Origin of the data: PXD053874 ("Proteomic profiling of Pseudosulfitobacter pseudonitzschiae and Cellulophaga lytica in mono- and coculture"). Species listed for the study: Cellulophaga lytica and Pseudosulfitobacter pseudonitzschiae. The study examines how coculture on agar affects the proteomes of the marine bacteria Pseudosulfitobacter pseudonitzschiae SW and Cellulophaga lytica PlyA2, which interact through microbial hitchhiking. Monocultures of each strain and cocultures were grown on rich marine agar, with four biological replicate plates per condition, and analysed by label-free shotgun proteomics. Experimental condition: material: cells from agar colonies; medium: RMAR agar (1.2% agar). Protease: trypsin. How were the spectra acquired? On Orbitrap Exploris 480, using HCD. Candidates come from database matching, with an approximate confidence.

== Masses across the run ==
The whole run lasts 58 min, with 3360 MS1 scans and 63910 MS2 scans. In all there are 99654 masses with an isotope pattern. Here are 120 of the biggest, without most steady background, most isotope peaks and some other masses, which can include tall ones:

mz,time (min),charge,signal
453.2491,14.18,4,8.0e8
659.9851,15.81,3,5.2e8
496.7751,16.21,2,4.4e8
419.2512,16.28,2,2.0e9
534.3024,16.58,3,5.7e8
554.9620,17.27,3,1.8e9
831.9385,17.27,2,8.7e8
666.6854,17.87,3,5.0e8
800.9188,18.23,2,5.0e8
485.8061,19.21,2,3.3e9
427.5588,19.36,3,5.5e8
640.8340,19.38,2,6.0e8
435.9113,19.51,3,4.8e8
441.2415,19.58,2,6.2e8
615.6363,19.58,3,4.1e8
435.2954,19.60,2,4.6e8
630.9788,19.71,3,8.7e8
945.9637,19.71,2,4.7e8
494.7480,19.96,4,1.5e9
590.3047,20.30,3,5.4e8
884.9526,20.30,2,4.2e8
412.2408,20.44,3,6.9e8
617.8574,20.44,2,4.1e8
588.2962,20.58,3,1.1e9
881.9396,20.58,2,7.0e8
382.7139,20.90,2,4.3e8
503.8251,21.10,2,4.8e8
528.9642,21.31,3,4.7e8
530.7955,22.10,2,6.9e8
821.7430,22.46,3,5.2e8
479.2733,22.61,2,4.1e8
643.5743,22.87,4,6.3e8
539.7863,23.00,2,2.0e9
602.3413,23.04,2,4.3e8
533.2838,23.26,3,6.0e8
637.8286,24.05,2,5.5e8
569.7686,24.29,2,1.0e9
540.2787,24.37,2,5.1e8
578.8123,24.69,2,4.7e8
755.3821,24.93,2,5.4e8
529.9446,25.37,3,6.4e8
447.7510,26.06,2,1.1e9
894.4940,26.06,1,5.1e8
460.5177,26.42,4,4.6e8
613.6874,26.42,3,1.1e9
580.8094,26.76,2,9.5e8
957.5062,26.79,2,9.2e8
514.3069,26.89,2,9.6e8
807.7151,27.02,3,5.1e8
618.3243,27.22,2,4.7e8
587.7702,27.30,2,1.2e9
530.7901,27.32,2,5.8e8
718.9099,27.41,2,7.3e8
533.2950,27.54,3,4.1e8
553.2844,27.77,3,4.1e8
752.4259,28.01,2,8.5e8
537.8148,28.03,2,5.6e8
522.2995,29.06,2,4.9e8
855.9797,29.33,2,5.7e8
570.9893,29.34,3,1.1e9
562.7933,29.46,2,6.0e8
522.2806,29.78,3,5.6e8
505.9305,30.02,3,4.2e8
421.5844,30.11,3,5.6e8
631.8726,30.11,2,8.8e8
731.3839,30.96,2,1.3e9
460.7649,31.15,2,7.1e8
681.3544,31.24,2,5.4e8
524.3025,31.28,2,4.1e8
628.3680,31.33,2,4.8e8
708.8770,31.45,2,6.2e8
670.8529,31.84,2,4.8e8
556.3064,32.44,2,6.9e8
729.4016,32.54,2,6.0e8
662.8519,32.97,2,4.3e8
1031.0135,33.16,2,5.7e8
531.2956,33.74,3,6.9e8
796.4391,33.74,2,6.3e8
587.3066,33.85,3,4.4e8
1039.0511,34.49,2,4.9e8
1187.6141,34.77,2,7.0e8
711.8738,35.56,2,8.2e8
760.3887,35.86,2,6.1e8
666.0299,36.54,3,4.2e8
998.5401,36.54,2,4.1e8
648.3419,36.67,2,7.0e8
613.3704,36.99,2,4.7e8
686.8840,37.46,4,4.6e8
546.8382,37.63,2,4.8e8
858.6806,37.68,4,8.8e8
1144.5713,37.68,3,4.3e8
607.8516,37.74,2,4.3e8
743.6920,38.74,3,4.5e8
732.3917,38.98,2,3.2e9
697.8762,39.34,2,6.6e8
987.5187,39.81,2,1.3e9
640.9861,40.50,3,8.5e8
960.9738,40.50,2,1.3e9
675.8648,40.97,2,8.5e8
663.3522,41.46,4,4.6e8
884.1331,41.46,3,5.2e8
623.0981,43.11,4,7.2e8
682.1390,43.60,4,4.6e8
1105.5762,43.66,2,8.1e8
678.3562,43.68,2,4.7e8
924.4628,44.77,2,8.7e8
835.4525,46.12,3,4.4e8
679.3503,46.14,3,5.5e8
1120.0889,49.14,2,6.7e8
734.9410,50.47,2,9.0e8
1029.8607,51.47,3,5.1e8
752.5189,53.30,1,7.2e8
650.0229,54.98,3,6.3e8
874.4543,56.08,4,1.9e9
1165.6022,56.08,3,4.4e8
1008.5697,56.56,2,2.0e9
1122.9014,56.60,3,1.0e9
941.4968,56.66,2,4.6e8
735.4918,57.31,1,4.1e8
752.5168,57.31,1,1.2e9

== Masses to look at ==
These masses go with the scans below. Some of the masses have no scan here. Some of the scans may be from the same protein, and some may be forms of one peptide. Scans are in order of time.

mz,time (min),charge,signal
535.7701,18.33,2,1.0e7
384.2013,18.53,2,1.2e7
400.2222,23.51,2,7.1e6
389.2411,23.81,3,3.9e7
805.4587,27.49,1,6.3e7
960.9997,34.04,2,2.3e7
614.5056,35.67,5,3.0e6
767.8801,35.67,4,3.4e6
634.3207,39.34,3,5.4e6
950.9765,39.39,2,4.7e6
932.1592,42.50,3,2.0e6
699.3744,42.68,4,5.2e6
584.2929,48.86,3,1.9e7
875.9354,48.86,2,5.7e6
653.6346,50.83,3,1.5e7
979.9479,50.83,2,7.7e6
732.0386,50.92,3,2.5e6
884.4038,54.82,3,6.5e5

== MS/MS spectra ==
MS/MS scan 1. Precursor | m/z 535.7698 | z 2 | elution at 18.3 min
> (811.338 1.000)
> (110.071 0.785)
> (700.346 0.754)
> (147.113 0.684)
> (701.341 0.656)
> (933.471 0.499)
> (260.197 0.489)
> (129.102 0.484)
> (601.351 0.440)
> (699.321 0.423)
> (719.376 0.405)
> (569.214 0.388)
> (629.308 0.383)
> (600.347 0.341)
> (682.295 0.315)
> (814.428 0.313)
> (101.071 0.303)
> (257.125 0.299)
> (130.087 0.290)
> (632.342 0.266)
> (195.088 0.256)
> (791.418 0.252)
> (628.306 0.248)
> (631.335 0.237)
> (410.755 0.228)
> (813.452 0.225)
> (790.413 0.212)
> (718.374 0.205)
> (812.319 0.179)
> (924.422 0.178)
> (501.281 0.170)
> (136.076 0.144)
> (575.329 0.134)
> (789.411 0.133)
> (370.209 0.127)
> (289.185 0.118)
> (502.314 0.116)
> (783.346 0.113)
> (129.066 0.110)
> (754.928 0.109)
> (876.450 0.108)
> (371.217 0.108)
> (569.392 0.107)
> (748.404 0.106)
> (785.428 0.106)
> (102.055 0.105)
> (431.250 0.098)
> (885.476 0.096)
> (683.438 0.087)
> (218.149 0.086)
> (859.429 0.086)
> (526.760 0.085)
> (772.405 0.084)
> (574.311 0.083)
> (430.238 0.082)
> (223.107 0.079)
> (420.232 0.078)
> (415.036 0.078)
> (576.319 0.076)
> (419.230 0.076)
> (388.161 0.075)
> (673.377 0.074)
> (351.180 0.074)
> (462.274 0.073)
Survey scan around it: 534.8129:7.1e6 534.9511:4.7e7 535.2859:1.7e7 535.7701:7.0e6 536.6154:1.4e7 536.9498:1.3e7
What each peak is: 101.071 (immonium Q) | 102.055 (immonium E) | 110.071 (immonium H) | 129.102 (y1-H2O) | 130.087 (y1-NH3) | 147.113 (y1) | 195.088 (b2) | 260.197 (y2) | 526.760 (precursor-H2O++) | 569.214 (b5) | 682.295 (b6) | 783.346 (a7) | 811.338 (b7) | 859.429 (y7-NH3) | 876.450 (y7) | 924.422 (b8) | 933.471 (y8)
Possible sequences:
* HGQMDLEIK (0.99)
From: Histidine biosynthesis bifunctional protein HisB (hisB, F0RCP1)
Apparently also in the isolation window: GAQIVVATPGR, charge 2, m/z 534.81; its peaks: 129.066 (b2) | 257.125 (b3) | 370.209 (b4) | 430.238 (y4) | 501.281 (y5) | 600.347 (y6)

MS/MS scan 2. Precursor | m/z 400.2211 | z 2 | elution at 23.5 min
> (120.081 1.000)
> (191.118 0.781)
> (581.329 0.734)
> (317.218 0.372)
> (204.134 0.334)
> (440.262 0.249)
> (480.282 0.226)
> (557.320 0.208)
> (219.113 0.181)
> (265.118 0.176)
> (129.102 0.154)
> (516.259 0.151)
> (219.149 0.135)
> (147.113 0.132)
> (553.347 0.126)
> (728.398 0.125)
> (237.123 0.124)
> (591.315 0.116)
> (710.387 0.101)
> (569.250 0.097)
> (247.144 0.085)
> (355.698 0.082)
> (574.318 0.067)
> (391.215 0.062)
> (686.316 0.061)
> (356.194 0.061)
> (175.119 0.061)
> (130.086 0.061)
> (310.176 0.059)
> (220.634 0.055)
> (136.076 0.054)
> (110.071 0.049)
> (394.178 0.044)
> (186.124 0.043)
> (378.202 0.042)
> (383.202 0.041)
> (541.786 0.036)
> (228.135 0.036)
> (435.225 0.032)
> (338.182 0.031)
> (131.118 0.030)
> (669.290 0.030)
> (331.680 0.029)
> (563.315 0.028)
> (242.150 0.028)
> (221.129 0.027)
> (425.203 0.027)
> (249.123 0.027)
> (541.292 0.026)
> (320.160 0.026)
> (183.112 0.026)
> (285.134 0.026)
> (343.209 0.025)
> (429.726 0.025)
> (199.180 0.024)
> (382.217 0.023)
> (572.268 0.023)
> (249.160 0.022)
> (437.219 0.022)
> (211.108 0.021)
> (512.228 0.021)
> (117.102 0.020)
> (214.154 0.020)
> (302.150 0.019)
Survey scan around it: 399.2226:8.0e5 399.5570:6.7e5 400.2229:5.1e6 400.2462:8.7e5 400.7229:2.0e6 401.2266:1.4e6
What each peak is: 120.081 (immonium F) | 129.102 (y1-H2O) | 130.086 (y1-NH3) | 136.076 (immonium Y) | 147.113 (y1) | 186.124 (y2-H2O) | 191.118 (a2) | 204.134 (y2) | 219.113 (b2) | 221.129 (int FT-CO) | 237.123 (int TY-CO) | 249.123 (int FT) | 265.118 (int TY) | 302.150 (b3-H2O) | 317.218 (y3) | 320.160 (b3) | 355.698 (y6-H2O++) | 356.194 (y6-NH3++) | 378.202 (int TYL) | 391.215 (precursor-H2O++) | 435.225 (int TYLG) | 480.282 (y4) | 563.315 (y5-H2O) | 581.329 (y5) | 710.387 (y6-H2O) | 728.398 (y6)
Possible sequences:
* AFTYLGK (0.70)
* AFTYIGK (0.25)
Leucine and isoleucine cannot be told apart here.
From: Histidine biosynthesis bifunctional protein HisB (hisB, F0RCP1)

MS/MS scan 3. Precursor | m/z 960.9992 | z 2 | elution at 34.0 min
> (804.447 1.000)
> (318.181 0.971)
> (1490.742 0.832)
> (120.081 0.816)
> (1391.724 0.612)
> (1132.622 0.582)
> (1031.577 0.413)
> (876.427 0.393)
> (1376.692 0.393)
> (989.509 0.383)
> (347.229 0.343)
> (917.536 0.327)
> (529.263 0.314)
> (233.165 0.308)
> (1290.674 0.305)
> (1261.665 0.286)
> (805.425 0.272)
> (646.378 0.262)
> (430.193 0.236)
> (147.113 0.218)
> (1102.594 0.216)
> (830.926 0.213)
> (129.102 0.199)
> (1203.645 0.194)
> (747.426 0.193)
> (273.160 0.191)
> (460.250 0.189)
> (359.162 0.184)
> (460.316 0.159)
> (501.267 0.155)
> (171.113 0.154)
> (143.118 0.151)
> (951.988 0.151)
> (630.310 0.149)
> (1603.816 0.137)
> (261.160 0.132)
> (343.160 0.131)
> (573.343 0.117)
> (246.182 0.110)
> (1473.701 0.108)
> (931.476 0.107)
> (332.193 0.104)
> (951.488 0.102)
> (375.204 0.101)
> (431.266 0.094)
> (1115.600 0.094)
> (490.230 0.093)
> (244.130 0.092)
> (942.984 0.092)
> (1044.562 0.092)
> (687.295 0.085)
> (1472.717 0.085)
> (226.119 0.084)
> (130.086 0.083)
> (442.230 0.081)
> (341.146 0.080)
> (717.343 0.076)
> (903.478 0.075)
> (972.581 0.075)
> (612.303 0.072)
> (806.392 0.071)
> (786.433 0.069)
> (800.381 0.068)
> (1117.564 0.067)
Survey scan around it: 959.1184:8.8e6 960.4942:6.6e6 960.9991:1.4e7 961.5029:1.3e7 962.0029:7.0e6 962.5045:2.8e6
What each peak is: 120.081 (immonium F) | 129.102 (y1-H2O) | 130.086 (y1-NH3) | 143.118 (a2) | 147.113 (y1) | 171.113 (b2) | 233.165 (int IF-CO) | 246.182 (y2) | 261.160 (int IF) | 318.181 (b3) | 343.160 (int IND) | 347.229 (y3) | 375.204 (int FIN) | 431.266 (b4) | 460.316 (y4) | 490.230 (int FIND) | 646.378 (y6) | 747.426 (y7) | 786.433 (y8-H2O) | 804.447 (y8) | 917.536 (y9) | 951.988 (precursor-H2O++) | 1031.577 (y10) | 1115.600 (y11-NH3) | 1117.564 (b10) | 1132.622 (y11) | 1261.665 (y12) | 1376.692 (y13) | 1472.717 (y14-H2O) | 1473.701 (y14-NH3) | 1490.742 (y14) | 1603.816 (y15)
Possible sequences:
* GIFINDETNLGTGEITVK (0.99)
From: Histidine biosynthesis bifunctional protein HisB (hisB, F0RCP1)

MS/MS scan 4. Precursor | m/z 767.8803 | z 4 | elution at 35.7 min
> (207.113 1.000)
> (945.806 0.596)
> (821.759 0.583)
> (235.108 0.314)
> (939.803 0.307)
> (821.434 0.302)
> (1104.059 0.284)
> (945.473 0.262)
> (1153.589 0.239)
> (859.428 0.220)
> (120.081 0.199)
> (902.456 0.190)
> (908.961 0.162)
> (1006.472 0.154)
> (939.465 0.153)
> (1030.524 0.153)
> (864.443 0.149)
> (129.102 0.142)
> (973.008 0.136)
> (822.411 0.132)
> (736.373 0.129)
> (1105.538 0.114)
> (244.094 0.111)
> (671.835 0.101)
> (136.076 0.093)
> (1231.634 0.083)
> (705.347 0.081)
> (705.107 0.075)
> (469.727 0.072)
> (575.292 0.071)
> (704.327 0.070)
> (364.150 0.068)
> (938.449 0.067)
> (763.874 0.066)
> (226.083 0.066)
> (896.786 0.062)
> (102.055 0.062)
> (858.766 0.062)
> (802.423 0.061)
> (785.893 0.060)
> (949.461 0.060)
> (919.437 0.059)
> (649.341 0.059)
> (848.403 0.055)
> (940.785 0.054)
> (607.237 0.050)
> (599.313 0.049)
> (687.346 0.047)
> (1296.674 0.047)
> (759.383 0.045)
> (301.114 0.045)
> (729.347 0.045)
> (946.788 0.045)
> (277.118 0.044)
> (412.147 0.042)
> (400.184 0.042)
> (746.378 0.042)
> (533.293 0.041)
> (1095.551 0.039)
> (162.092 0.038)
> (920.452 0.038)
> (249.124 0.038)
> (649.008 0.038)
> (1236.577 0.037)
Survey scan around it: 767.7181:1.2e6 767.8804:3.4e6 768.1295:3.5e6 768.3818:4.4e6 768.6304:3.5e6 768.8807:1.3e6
What each peak is: 102.055 (immonium E) | 120.081 (immonium F) | 207.113 (a2) | 226.083 (int EN-H2O) | 235.108 (b2) | 244.094 (int EN) | 249.124 (int TF) | 277.118 (int FE) | 301.114 (int NEG) | 364.150 (b3) | 400.184 (int NEGV) | 469.727 (y8++) | 575.292 (y5) | 607.237 (b5) | 649.008 (y16+++) | 649.341 (y16+++ isotope) | 671.835 (y11++) | 687.346 (y17+++) | 704.327 (y6) | 729.347 (y12++) | 736.373 (y18+++) | 785.893 (y13++) | 802.423 (y20+++) | 821.434 (y21+++) | 859.428 (y14++) | 864.443 (y22+++) | 902.456 (y23+++) | 908.961 (y15++) | 938.449 (y8) | 945.473 (y24+++) | 945.806 (y24+++ isotope) | 973.008 (y16++) | 1030.524 (y17++) | 1095.551 (y18-NH3++) | 1104.059 (y18++) | 1153.589 (y19++) | 1231.634 (y21++)
Possible sequences:
* SFENEGVVFDKVFLDRTFPHENANTR (0.99)
From: Histidine biosynthesis bifunctional protein HisB (hisB, F0RCP1)

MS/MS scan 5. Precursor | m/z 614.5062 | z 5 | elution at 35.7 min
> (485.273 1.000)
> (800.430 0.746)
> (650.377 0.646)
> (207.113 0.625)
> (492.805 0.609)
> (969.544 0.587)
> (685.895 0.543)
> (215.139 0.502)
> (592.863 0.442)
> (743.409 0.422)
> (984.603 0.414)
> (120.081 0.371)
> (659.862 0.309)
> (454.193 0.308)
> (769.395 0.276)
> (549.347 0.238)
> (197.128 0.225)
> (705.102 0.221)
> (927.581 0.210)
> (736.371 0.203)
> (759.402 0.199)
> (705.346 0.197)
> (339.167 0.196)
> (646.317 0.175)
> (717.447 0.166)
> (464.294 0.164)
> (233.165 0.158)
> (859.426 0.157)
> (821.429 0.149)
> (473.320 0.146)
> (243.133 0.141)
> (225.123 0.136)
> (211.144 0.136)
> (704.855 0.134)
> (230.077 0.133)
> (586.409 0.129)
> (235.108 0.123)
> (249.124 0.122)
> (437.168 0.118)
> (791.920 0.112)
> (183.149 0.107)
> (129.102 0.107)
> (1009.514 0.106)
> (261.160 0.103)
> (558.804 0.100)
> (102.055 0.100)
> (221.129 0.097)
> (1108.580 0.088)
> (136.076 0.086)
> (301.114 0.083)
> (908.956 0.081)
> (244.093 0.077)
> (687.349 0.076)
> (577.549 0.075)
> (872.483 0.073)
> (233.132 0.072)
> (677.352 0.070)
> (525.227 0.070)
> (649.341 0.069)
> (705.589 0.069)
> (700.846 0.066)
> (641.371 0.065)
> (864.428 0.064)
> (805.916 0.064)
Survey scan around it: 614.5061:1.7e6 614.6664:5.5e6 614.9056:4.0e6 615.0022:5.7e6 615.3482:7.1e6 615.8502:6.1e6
Same neutral mass as scan 4, at another charge and at about the same time. The peaks in common include that scan's b2, y14++, y15++, y17+++, y18+++ and y21+++.
What each peak is: 102.055 (immonium E) | 120.081 (immonium F) | 207.113 (a2) | 235.108 (b2) | 687.349 (y17+++) | 736.371 (y18+++) | 769.395 (y19+++) | 821.429 (y21+++) | 859.426 (y14++) | 908.956 (y15++)
Possible sequences:
* SFENEGVVFDKVFLDRTFPHENANTR (0.90)
From: Histidine biosynthesis bifunctional protein HisB (hisB, F0RCP1)
Apparently also in the isolation window: ELNDADSIGPIMLGLRK, charge 3, m/z 614.67; its peaks: 243.133 (b2) | 473.320 (y4) | 717.447 (y6) | 927.581 (y8) | 984.603 (y9)

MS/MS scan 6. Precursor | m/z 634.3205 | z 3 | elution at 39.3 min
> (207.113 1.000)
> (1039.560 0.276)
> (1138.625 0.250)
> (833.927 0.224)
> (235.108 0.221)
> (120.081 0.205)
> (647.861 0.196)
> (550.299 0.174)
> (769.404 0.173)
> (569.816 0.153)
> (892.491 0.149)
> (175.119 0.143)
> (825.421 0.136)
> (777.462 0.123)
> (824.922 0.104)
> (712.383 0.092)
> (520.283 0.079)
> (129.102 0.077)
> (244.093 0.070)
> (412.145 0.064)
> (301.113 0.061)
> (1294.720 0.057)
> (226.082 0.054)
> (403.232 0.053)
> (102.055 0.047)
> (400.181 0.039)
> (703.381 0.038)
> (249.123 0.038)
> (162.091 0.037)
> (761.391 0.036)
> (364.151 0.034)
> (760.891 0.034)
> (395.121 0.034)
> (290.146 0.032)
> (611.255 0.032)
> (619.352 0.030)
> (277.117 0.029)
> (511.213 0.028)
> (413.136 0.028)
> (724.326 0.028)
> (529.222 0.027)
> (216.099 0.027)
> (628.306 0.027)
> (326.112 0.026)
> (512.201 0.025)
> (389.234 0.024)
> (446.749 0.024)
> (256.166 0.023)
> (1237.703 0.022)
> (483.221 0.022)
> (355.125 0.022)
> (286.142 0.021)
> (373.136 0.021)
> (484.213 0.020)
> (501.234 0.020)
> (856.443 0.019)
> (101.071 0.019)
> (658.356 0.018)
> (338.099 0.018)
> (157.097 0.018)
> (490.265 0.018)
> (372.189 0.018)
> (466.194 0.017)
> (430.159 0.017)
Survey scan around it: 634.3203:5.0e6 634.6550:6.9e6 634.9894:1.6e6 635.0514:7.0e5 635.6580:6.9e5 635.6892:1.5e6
Compared with scan 4, the neutral mass is about 1167.55 Da lighter. The peaks in common include scan 4's b2 and b3. Moved by the same mass, divided by the ion's charge: scan 4's y16++ to 389.234 (y6++ here), y17++ to 446.749 (y7++ here), y18++ to 520.283 (y8++ here), y19++ to 569.816 (y9++ here), y21++ to 647.861 (y11++ here).
What each peak is: 102.055 (immonium E) | 120.081 (immonium F) | 129.102 (int GV-CO) | 157.097 (int GV) | 175.119 (y1) | 207.113 (a2) | 216.099 (int EN-CO) | 226.082 (int EN-H2O) | 235.108 (b2) | 244.093 (int EN) | 249.123 (int FE-CO) | 256.166 (int GVV) | 277.117 (int FE) | 286.142 (int EGV) | 290.146 (y2) | 301.113 (int NEG) | 355.125 (int ENE-H2O) | 364.151 (b3) | 373.136 (int ENE) | 389.234 (y6++) | 400.181 (int NEGV) | 403.232 (y3) | 430.159 (int ENEG) | 446.749 (y7++) | 490.265 (int VFDK) | 520.283 (y8++) | 550.299 (y4) | 569.816 (y9++) | 619.352 (y10++) | 647.861 (y11++) | 703.381 (y12-H2O++) | 712.383 (y12++) | 760.891 (y13-NH3++) | 761.391 (y13-NH3++ isotope) | 769.404 (y13++) | 777.462 (y6) | 824.922 (y14-H2O++) | 825.421 (y14-NH3++) | 833.927 (y14++) | 892.491 (y7) | 1039.560 (y8) | 1138.625 (y9) | 1237.703 (y10) | 1294.720 (y11)
Possible sequences:
* SFENEGVVFDKVFLDR (0.99)
From: Histidine biosynthesis bifunctional protein HisB (hisB, F0RCP1)

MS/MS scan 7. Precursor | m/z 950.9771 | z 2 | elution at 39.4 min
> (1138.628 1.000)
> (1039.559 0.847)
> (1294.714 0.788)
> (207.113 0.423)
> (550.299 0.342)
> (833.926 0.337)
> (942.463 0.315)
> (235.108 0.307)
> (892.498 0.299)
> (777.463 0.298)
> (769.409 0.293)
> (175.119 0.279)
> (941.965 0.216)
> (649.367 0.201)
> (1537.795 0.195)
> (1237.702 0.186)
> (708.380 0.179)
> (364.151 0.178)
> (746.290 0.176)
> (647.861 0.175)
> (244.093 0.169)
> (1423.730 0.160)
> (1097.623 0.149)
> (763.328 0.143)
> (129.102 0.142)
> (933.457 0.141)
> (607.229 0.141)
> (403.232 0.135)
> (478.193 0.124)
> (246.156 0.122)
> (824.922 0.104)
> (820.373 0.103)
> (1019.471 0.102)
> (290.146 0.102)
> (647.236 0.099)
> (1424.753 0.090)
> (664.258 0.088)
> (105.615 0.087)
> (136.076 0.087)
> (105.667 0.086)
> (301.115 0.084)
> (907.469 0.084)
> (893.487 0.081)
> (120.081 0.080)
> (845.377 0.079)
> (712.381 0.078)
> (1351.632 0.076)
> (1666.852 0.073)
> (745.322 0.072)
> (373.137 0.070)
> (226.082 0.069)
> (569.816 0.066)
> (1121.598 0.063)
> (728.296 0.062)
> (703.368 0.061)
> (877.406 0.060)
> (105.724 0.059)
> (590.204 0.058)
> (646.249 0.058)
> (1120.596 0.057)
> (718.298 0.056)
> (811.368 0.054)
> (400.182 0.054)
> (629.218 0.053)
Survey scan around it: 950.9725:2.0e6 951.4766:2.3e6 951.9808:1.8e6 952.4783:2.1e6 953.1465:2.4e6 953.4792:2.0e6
The same neutral mass as scan 6, at another charge and at about the same time. Recurring here: scan 6's y9, y9++, y10, y11, y11++, y12++, y13++ and y14++.
What each peak is: 120.081 (immonium F) | 175.119 (y1) | 207.113 (a2) | 226.082 (int EN-H2O) | 235.108 (b2) | 244.093 (int EN) | 290.146 (y2) | 301.115 (int NEG) | 364.151 (b3) | 373.137 (int ENE) | 400.182 (int NEGV) | 403.232 (y3) | 478.193 (b4) | 550.299 (y4) | 569.816 (y9++) | 590.204 (b5-NH3) | 607.229 (b5) | 646.249 (b6-H2O) | 647.236 (b6-NH3) | 647.861 (y11++) | 649.367 (y5) | 664.258 (b6) | 712.381 (y12++) | 745.322 (b7-H2O) | 763.328 (b7) | 769.409 (y13++) | 777.463 (y6) | 824.922 (y14-H2O++) | 833.926 (y14++) | 845.377 (b8-NH3) | 892.498 (y7) | 907.469 (y15++) | 941.965 (precursor-H2O++) | 942.463 (precursor-NH3++) | 1039.559 (y8) | 1121.598 (y9-NH3) | 1138.628 (y9) | 1237.702 (y10) | 1294.714 (y11) | 1537.795 (y13) | 1666.852 (y14)
Possible sequences:
* SFENEGVVFDKVFLDR (0.99)
From: Histidine biosynthesis bifunctional protein HisB (hisB, F0RCP1)

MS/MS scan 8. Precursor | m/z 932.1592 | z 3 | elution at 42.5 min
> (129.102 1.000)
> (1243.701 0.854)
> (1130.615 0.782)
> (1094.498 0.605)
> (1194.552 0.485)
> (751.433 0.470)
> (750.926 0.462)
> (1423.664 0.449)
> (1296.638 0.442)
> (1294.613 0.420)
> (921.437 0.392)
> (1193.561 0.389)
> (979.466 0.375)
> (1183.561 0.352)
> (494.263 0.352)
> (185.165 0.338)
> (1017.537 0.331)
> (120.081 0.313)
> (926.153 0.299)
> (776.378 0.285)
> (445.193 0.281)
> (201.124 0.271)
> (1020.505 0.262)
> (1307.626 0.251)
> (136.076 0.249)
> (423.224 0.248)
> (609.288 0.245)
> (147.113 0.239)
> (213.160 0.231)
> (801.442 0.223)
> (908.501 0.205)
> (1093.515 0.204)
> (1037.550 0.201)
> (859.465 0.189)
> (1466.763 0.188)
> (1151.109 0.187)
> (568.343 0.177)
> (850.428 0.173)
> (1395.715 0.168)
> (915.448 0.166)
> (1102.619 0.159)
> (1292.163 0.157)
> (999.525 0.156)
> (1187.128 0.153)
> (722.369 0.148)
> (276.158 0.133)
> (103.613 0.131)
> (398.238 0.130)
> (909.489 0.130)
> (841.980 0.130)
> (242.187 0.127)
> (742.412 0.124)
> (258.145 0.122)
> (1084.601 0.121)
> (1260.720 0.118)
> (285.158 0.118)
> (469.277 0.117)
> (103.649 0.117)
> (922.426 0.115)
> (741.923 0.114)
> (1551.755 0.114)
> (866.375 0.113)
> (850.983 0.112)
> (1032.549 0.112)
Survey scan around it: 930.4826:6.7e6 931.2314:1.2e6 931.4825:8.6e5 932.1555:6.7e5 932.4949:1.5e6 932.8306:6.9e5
What each peak is: 120.081 (immonium F) | 129.102 (y1-H2O) | 147.113 (y1) | 185.165 (a2) | 201.124 (int TV) | 213.160 (b2) | 242.187 (int IK) | 258.145 (y2-H2O) | 276.158 (y2) | 423.224 (y3) | 445.193 (int ETVD) | 494.263 (y4) | 609.288 (y5) | 722.369 (y6) | 741.923 (b13-H2O++) | 742.412 (b13-NH3++) | 750.926 (b13++) | 751.433 (b13++ isotope) | 776.378 (y13++) | 801.442 (b14++) | 841.980 (b15-H2O++) | 850.428 (y7) | 850.983 (b15++) | 859.465 (b7) | 908.501 (b16++) | 926.153 (precursor-H2O+++) | 979.466 (y8) | 999.525 (b9-H2O) | 1017.537 (b9) | 1084.601 (b19-H2O++) | 1094.498 (y9) | 1102.619 (a10) | 1130.615 (b10) | 1151.109 (b20++) | 1193.561 (y10) | 1243.701 (b11) | 1294.613 (y11) | 1423.664 (y12) | 1551.755 (y13)
Possible sequences:
* VLFIDRDGTIIKETVDEQIDAFEK (0.99)
From: Histidine biosynthesis bifunctional protein HisB (hisB, F0RCP1)

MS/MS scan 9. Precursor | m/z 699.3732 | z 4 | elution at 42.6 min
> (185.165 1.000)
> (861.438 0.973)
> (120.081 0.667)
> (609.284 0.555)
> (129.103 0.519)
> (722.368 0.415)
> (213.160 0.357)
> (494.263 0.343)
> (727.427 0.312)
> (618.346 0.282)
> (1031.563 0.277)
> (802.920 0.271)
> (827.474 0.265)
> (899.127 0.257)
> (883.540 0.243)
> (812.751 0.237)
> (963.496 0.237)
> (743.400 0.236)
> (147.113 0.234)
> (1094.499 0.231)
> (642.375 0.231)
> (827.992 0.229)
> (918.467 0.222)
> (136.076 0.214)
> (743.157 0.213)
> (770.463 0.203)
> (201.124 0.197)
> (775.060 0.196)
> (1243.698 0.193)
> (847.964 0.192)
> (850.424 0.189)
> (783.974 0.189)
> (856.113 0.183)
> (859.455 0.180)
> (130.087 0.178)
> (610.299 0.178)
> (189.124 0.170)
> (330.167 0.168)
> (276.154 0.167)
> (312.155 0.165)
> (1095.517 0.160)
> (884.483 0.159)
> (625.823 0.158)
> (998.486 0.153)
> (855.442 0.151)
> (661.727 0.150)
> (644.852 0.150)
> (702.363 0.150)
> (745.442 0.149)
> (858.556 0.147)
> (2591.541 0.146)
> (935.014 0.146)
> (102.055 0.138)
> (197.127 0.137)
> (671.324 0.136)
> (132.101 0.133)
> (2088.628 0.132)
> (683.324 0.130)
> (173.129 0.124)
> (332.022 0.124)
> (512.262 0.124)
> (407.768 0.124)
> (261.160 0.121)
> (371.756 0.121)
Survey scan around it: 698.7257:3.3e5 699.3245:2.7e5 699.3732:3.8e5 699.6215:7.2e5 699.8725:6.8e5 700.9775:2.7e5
The same neutral mass as scan 8, at another charge and at about the same time. Recurring here: scan 8's b11, y1, y2, y4, y5, y6, y7 and y9.
What each peak is: 102.055 (immonium E) | 120.081 (immonium F) | 129.103 (y1-H2O) | 130.087 (y1-NH3) | 147.113 (y1) | 173.129 (int TV-CO) | 185.165 (a2) | 201.124 (int TV) | 213.160 (b2) | 261.160 (int LF) | 276.154 (y2) | 494.263 (y4) | 609.284 (y5) | 722.368 (y6) | 850.424 (y7) | 859.455 (b7) | 861.438 (y22+++) | 899.127 (y23+++) | 1094.499 (y9) | 1243.698 (b11)
Possible sequences:
* VLFIDRDGTIIKETVDEQIDAFEK (0.90)
From: Histidine biosynthesis bifunctional protein HisB (hisB, F0RCP1)

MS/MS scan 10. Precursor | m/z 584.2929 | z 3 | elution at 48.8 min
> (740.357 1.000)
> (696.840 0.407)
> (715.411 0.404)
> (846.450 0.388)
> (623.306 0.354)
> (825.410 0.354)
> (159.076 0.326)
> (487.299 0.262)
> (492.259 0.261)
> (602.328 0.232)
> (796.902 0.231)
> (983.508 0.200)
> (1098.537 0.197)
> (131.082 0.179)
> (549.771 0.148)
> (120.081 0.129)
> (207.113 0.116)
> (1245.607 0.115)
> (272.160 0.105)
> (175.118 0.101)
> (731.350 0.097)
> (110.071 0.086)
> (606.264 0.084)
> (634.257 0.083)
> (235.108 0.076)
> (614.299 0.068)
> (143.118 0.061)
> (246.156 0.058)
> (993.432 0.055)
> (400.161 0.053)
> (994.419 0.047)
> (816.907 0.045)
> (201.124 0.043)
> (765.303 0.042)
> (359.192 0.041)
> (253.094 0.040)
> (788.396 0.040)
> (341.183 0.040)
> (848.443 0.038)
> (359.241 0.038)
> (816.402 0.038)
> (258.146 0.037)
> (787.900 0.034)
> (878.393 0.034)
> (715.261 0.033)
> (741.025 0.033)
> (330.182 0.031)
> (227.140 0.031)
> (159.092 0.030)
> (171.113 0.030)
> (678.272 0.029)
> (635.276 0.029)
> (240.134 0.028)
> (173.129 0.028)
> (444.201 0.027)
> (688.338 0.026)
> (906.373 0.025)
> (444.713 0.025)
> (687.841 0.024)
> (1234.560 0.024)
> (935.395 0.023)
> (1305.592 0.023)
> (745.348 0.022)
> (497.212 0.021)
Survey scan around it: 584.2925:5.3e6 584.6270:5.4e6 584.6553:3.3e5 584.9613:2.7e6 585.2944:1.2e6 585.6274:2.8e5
What each peak is: 110.071 (immonium H) | 120.081 (immonium F) | 131.082 (a2) | 143.118 (int GL-CO) | 159.076 (b2) | 171.113 (int GL) | 173.129 (int LS-CO) | 175.118 (y1) | 201.124 (int LS) | 207.113 (int SF-CO) | 235.108 (int SF) | 240.134 (int GLS-H2O) | 246.156 (y2) | 253.094 (int DH) | 258.146 (int GLS) | 272.160 (b3) | 341.183 (b4-H2O) | 359.192 (b4) | 359.241 (y3) | 400.161 (int FDH) | 444.201 (b8-H2O++) | 487.299 (y4) | 492.259 (y8++) | 549.771 (y9++) | 602.328 (y5) | 614.299 (y10-H2O++) | 623.306 (y10++) | 687.841 (y11-H2O++) | 688.338 (y11-H2O++ isotope) | 696.840 (y11++) | 715.411 (y6) | 731.350 (y12-H2O++) | 740.357 (y12++) | 787.900 (y13-H2O++) | 788.396 (y13-H2O++ isotope) | 796.902 (y13++) | 816.402 (y14-H2O++) | 816.907 (y14-H2O++ isotope) | 825.410 (y14++) | 846.450 (y7) | 983.508 (y8) | 1098.537 (y9) | 1245.607 (y10)
Possible sequences:
* TGLSFFDHMLDQLAR (0.99)
From: Histidine biosynthesis bifunctional protein HisB (hisB, F0RCP1)

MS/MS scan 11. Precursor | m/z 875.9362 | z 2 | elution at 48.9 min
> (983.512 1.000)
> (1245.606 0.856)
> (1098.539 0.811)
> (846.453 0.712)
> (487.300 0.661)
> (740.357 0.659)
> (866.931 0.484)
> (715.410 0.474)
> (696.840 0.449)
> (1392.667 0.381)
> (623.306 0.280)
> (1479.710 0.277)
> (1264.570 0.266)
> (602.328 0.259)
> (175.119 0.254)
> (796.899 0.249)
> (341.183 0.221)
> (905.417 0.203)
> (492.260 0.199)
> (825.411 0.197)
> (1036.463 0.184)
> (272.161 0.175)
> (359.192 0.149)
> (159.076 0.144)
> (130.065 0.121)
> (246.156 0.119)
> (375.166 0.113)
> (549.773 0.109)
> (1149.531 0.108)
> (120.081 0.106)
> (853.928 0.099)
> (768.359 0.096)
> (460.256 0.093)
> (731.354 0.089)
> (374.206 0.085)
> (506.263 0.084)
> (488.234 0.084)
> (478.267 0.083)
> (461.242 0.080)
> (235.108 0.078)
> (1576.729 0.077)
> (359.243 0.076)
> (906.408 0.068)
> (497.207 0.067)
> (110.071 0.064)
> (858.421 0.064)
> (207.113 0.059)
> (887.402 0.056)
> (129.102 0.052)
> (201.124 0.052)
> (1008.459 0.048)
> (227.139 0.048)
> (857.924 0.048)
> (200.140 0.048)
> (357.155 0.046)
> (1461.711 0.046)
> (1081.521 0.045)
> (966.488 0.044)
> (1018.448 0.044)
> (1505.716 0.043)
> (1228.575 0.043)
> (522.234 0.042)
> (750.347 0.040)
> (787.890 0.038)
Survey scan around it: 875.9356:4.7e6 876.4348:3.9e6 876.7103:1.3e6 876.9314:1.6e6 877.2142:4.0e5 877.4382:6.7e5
Same neutral mass as scan 10, at another charge and at about the same time. Recurring here: scan 10's y9, y9++, y10, y10++, y11++, y12++, y13++ and y14++.
What each peak is: 110.071 (immonium H) | 120.081 (immonium F) | 159.076 (b2) | 175.119 (y1) | 201.124 (int LS) | 207.113 (int SF-CO) | 235.108 (int SF) | 246.156 (y2) | 272.161 (b3) | 341.183 (b4-H2O) | 359.192 (b4) | 359.243 (y3) | 478.267 (a5) | 487.300 (y4) | 492.260 (y8++) | 497.207 (int SFFD) | 506.263 (b5) | 549.773 (y9++) | 602.328 (y5) | 623.306 (y10++) | 696.840 (y11++) | 715.410 (y6) | 731.354 (y12-H2O++) | 740.357 (y12++) | 750.347 (b7-H2O) | 768.359 (b7) | 787.890 (y13-H2O++) | 796.899 (y13++) | 825.411 (y14++) | 846.453 (y7) | 866.931 (precursor-H2O++) | 887.402 (b8-H2O) | 905.417 (b8) | 966.488 (y8-NH3) | 983.512 (y8) | 1008.459 (a9) | 1018.448 (b9-H2O) | 1036.463 (b9) | 1081.521 (y9-NH3) | 1098.539 (y9) | 1228.575 (y10-NH3) | 1245.606 (y10) | 1264.570 (b11) | 1392.667 (y11) | 1479.710 (y12) | 1505.716 (b13)
Possible sequences:
* TGLSFFDHMLDQLAR (0.99)
From: Histidine biosynthesis bifunctional protein HisB (hisB, F0RCP1)

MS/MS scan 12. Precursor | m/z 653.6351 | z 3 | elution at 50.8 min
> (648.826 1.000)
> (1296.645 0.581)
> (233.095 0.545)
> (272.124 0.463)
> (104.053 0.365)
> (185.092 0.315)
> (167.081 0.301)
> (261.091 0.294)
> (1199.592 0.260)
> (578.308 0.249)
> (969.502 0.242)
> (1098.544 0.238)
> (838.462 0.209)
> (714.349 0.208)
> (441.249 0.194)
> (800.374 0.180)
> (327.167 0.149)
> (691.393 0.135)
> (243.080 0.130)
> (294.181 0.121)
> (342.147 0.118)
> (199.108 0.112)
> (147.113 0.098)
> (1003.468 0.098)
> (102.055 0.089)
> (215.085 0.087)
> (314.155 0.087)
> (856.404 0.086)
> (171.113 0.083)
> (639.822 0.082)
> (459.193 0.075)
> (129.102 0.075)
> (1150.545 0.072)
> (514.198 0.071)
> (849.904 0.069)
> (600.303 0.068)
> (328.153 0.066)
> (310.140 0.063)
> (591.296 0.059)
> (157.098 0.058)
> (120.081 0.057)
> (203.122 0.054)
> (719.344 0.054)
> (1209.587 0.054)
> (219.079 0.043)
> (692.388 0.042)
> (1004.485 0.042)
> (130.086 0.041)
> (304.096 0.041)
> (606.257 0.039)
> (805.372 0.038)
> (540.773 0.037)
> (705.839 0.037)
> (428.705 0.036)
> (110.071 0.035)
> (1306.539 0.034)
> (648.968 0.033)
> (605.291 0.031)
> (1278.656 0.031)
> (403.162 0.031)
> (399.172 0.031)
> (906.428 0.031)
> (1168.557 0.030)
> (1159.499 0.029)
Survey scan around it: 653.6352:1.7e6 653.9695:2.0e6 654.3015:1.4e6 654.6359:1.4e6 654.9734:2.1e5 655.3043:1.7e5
What each peak is: 102.055 (a1) | 104.053 (immonium M) | 110.071 (immonium H) | 120.081 (immonium F) | 129.102 (y1-H2O) | 130.086 (y1-NH3) | 147.113 (y1) | 157.098 (int VG) | 171.113 (int PT-CO) | 199.108 (int PT) | 233.095 (a2) | 243.080 (b2-H2O) | 261.091 (b2) | 272.124 (int VGD) | 294.181 (y2) | 304.096 (int GDM) | 310.140 (int PTE-H2O) | 328.153 (int PTE) | 342.147 (b3-H2O) | 399.172 (b4-H2O) | 403.162 (int MVGD) | 441.249 (y3) | 459.193 (int MPTE) | 514.198 (b5-H2O) | 540.773 (y8-H2O++) | 578.308 (y4) | 591.296 (y9-H2O++) | 600.303 (y9++) | 606.257 (int PTEMF) | 639.822 (y10-H2O++) | 648.826 (y10++) | 691.393 (y5) | 705.839 (y11-NH3++) | 714.349 (y11++) | 719.344 (int PTEMFL) | 800.374 (y13++) | 838.462 (y6) | 849.904 (y14++) | 906.428 (y15-H2O++) | 969.502 (y7) | 1098.544 (y8) | 1199.592 (y9) | 1296.645 (y10)
Possible sequences:
* EMVGDMPTEMFLHFFK (0.99)
From: Histidine biosynthesis bifunctional protein HisB (hisB, F0RCP1)

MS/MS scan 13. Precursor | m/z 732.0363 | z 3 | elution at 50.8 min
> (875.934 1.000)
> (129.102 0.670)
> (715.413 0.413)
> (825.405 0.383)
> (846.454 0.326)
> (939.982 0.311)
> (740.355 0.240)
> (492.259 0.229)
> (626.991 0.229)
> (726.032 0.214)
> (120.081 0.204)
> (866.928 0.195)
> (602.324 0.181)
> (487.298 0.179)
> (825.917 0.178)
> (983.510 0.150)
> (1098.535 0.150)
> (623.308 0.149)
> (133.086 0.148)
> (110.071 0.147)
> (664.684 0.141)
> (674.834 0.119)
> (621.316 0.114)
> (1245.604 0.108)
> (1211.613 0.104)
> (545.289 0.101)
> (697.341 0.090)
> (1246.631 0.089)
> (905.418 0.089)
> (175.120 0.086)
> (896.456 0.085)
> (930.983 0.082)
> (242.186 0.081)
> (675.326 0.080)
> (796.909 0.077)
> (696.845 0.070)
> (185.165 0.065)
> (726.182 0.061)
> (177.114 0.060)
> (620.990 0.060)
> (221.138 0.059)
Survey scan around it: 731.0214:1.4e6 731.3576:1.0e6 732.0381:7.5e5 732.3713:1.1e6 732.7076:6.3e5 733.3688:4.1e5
Against scan 11, the neutral mass is about 443.23 Da heavier. Recurring here: that scan's y8, y8++, y9, y10, y10++, y11++, y13++ and y14++. Moved by the same mass: that scan's b7 to 1211.613 (b11 here).
What each peak is: 110.071 (immonium H) | 120.081 (immonium F) | 175.120 (y1) | 242.186 (int IK) | 487.298 (y4) | 492.259 (y8++) | 545.289 (b5) | 602.324 (b6) | 623.308 (y10++) | 626.991 (y16+++) | 664.684 (y17+++) | 674.834 (b12++) | 696.845 (y11++) | 697.341 (y11++ isotope) | 715.413 (b7) | 726.032 (precursor-H2O+++) | 740.355 (b13++) | 796.909 (y13++) | 825.405 (y14++) | 846.454 (y7) | 866.928 (y15-H2O++) | 875.934 (y15++) | 930.983 (y16-H2O++) | 939.982 (y16++) | 983.510 (y8) | 1098.535 (y9) | 1211.613 (b11) | 1245.604 (y10)
Possible sequences:
* SDIKTGLSFFDHMLDQLAR (0.99)
From: Histidine biosynthesis bifunctional protein HisB (hisB, F0RCP1)

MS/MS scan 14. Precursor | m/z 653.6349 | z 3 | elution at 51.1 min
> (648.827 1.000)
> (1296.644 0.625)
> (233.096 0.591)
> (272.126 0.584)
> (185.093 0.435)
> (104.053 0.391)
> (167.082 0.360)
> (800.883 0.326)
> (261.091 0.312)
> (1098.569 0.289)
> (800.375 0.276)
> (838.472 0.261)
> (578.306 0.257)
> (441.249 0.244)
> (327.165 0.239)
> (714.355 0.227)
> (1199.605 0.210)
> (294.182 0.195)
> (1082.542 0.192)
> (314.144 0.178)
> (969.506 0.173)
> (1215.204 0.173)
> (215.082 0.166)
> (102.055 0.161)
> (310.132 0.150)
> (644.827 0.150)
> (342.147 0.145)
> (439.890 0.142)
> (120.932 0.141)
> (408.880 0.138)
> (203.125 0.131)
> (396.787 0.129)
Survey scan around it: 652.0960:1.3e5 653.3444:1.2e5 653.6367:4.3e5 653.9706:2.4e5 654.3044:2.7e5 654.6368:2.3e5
The same precursor as scan 12 and at about the same time. Recurring here: that scan's y4, y6, y7, y9, y10, y10++, y11++ and y13++.
What each peak is: 102.055 (a1) | 104.053 (immonium M) | 233.096 (a2) | 261.091 (b2) | 272.126 (int VGD) | 294.182 (y2) | 342.147 (b3-H2O) | 441.249 (y3) | 578.306 (y4) | 648.827 (y10++) | 714.355 (y11++) | 800.375 (y13++) | 800.883 (y13++ isotope) | 838.472 (y6) | 969.506 (y7) | 1199.605 (y9) | 1296.644 (y10)
Possible sequences:
* EMVGDMPTEMFLHFFK (0.99)
From: Histidine biosynthesis bifunctional protein HisB (hisB, F0RCP1)

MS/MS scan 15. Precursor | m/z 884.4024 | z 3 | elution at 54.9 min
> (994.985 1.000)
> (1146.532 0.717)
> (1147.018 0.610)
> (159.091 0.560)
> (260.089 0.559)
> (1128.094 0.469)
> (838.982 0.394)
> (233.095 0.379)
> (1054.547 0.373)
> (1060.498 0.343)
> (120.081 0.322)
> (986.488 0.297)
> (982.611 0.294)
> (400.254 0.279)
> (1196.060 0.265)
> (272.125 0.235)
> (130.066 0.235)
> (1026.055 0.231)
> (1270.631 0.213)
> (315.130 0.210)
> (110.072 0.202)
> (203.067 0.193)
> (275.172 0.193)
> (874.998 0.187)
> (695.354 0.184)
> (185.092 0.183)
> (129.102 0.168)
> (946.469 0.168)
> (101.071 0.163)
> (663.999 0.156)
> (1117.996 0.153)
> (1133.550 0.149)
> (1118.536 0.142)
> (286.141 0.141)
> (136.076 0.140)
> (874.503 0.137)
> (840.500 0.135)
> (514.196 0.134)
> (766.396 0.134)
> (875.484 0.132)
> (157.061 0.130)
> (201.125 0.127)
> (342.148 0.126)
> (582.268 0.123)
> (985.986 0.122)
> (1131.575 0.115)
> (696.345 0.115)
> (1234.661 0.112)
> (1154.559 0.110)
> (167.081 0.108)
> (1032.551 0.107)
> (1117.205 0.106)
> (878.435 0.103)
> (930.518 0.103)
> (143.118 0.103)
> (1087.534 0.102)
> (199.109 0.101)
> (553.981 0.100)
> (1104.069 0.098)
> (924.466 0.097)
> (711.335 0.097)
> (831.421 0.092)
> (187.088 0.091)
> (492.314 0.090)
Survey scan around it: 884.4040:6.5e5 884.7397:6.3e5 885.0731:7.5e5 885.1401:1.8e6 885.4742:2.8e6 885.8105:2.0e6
Against scan 12, this peptide measures about 692.30 Da heavier. Moved by the same mass, divided by the ion's charge: that scan's y2 to 986.488 (y9 here), y3 to 1133.550 (y10 here), y4 to 1270.631 (y11 here), y9++ to 946.469 (y16++ here), y10++ to 994.985 (y17++ here).
What each peak is: 110.072 (immonium H) | 120.081 (immonium F) | 129.102 (y1-H2O) | 187.088 (y4-NH3++) | 201.125 (y2-NH3) | 233.095 (a2) | 260.089 (int SDG) | 272.125 (int VGD) | 275.172 (y3) | 342.148 (b3-H2O) | 514.196 (b5-H2O) | 711.335 (y7) | 831.421 (y14++) | 946.469 (y16++) | 985.986 (y17-H2O++) | 986.488 (y9) | 994.985 (y17++) | 1060.498 (y18++) | 1117.996 (y19++) | 1133.550 (y10) | 1146.532 (y20++) | 1196.060 (y21++) | 1270.631 (y11)
Possible sequences:
* EMVGDMPTEMFLHFFKSFSDGAK (0.99)
From: Histidine biosynthesis bifunctional protein HisB (hisB, F0RCP1)

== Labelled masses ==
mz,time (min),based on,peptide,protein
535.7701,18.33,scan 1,HGQMDLEIK,hisB
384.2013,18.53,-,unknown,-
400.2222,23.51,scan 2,AFTYLGK (I or L uncertain),hisB
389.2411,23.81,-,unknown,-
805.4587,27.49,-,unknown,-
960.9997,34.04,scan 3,GIFINDETNLGTGEITVK,hisB
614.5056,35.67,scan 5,SFENEGVVFDKVFLDRTFPHENANTR,hisB
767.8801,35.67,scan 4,SFENEGVVFDKVFLDRTFPHENANTR,hisB
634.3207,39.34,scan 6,SFENEGVVFDKVFLDR,hisB
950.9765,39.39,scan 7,SFENEGVVFDKVFLDR,hisB
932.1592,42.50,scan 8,VLFIDRDGTIIKETVDEQIDAFEK,hisB
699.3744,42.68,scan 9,VLFIDRDGTIIKETVDEQIDAFEK,hisB
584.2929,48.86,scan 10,TGLSFFDHMLDQLAR,hisB
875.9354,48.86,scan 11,TGLSFFDHMLDQLAR,hisB
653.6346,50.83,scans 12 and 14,EMVGDMPTEMFLHFFK,hisB
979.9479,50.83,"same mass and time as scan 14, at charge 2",EMVGDMPTEMFLHFFK,hisB
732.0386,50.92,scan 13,SDIKTGLSFFDHMLDQLAR,hisB
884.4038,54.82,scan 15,EMVGDMPTEMFLHFFKSFSDGAK,hisB

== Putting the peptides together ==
- Scans 1, 2, 3, 4, 5, 6, 7, 8, 9, 10, 11, 12, 13, 14 and 15: 10 peptides of Histidine biosynthesis bifunctional protein HisB (hisB, F0RCP1). These scans cover residues 4-27, 34-40, 78-103, 143-160, 212-239 and 308-330 of its 377 residues.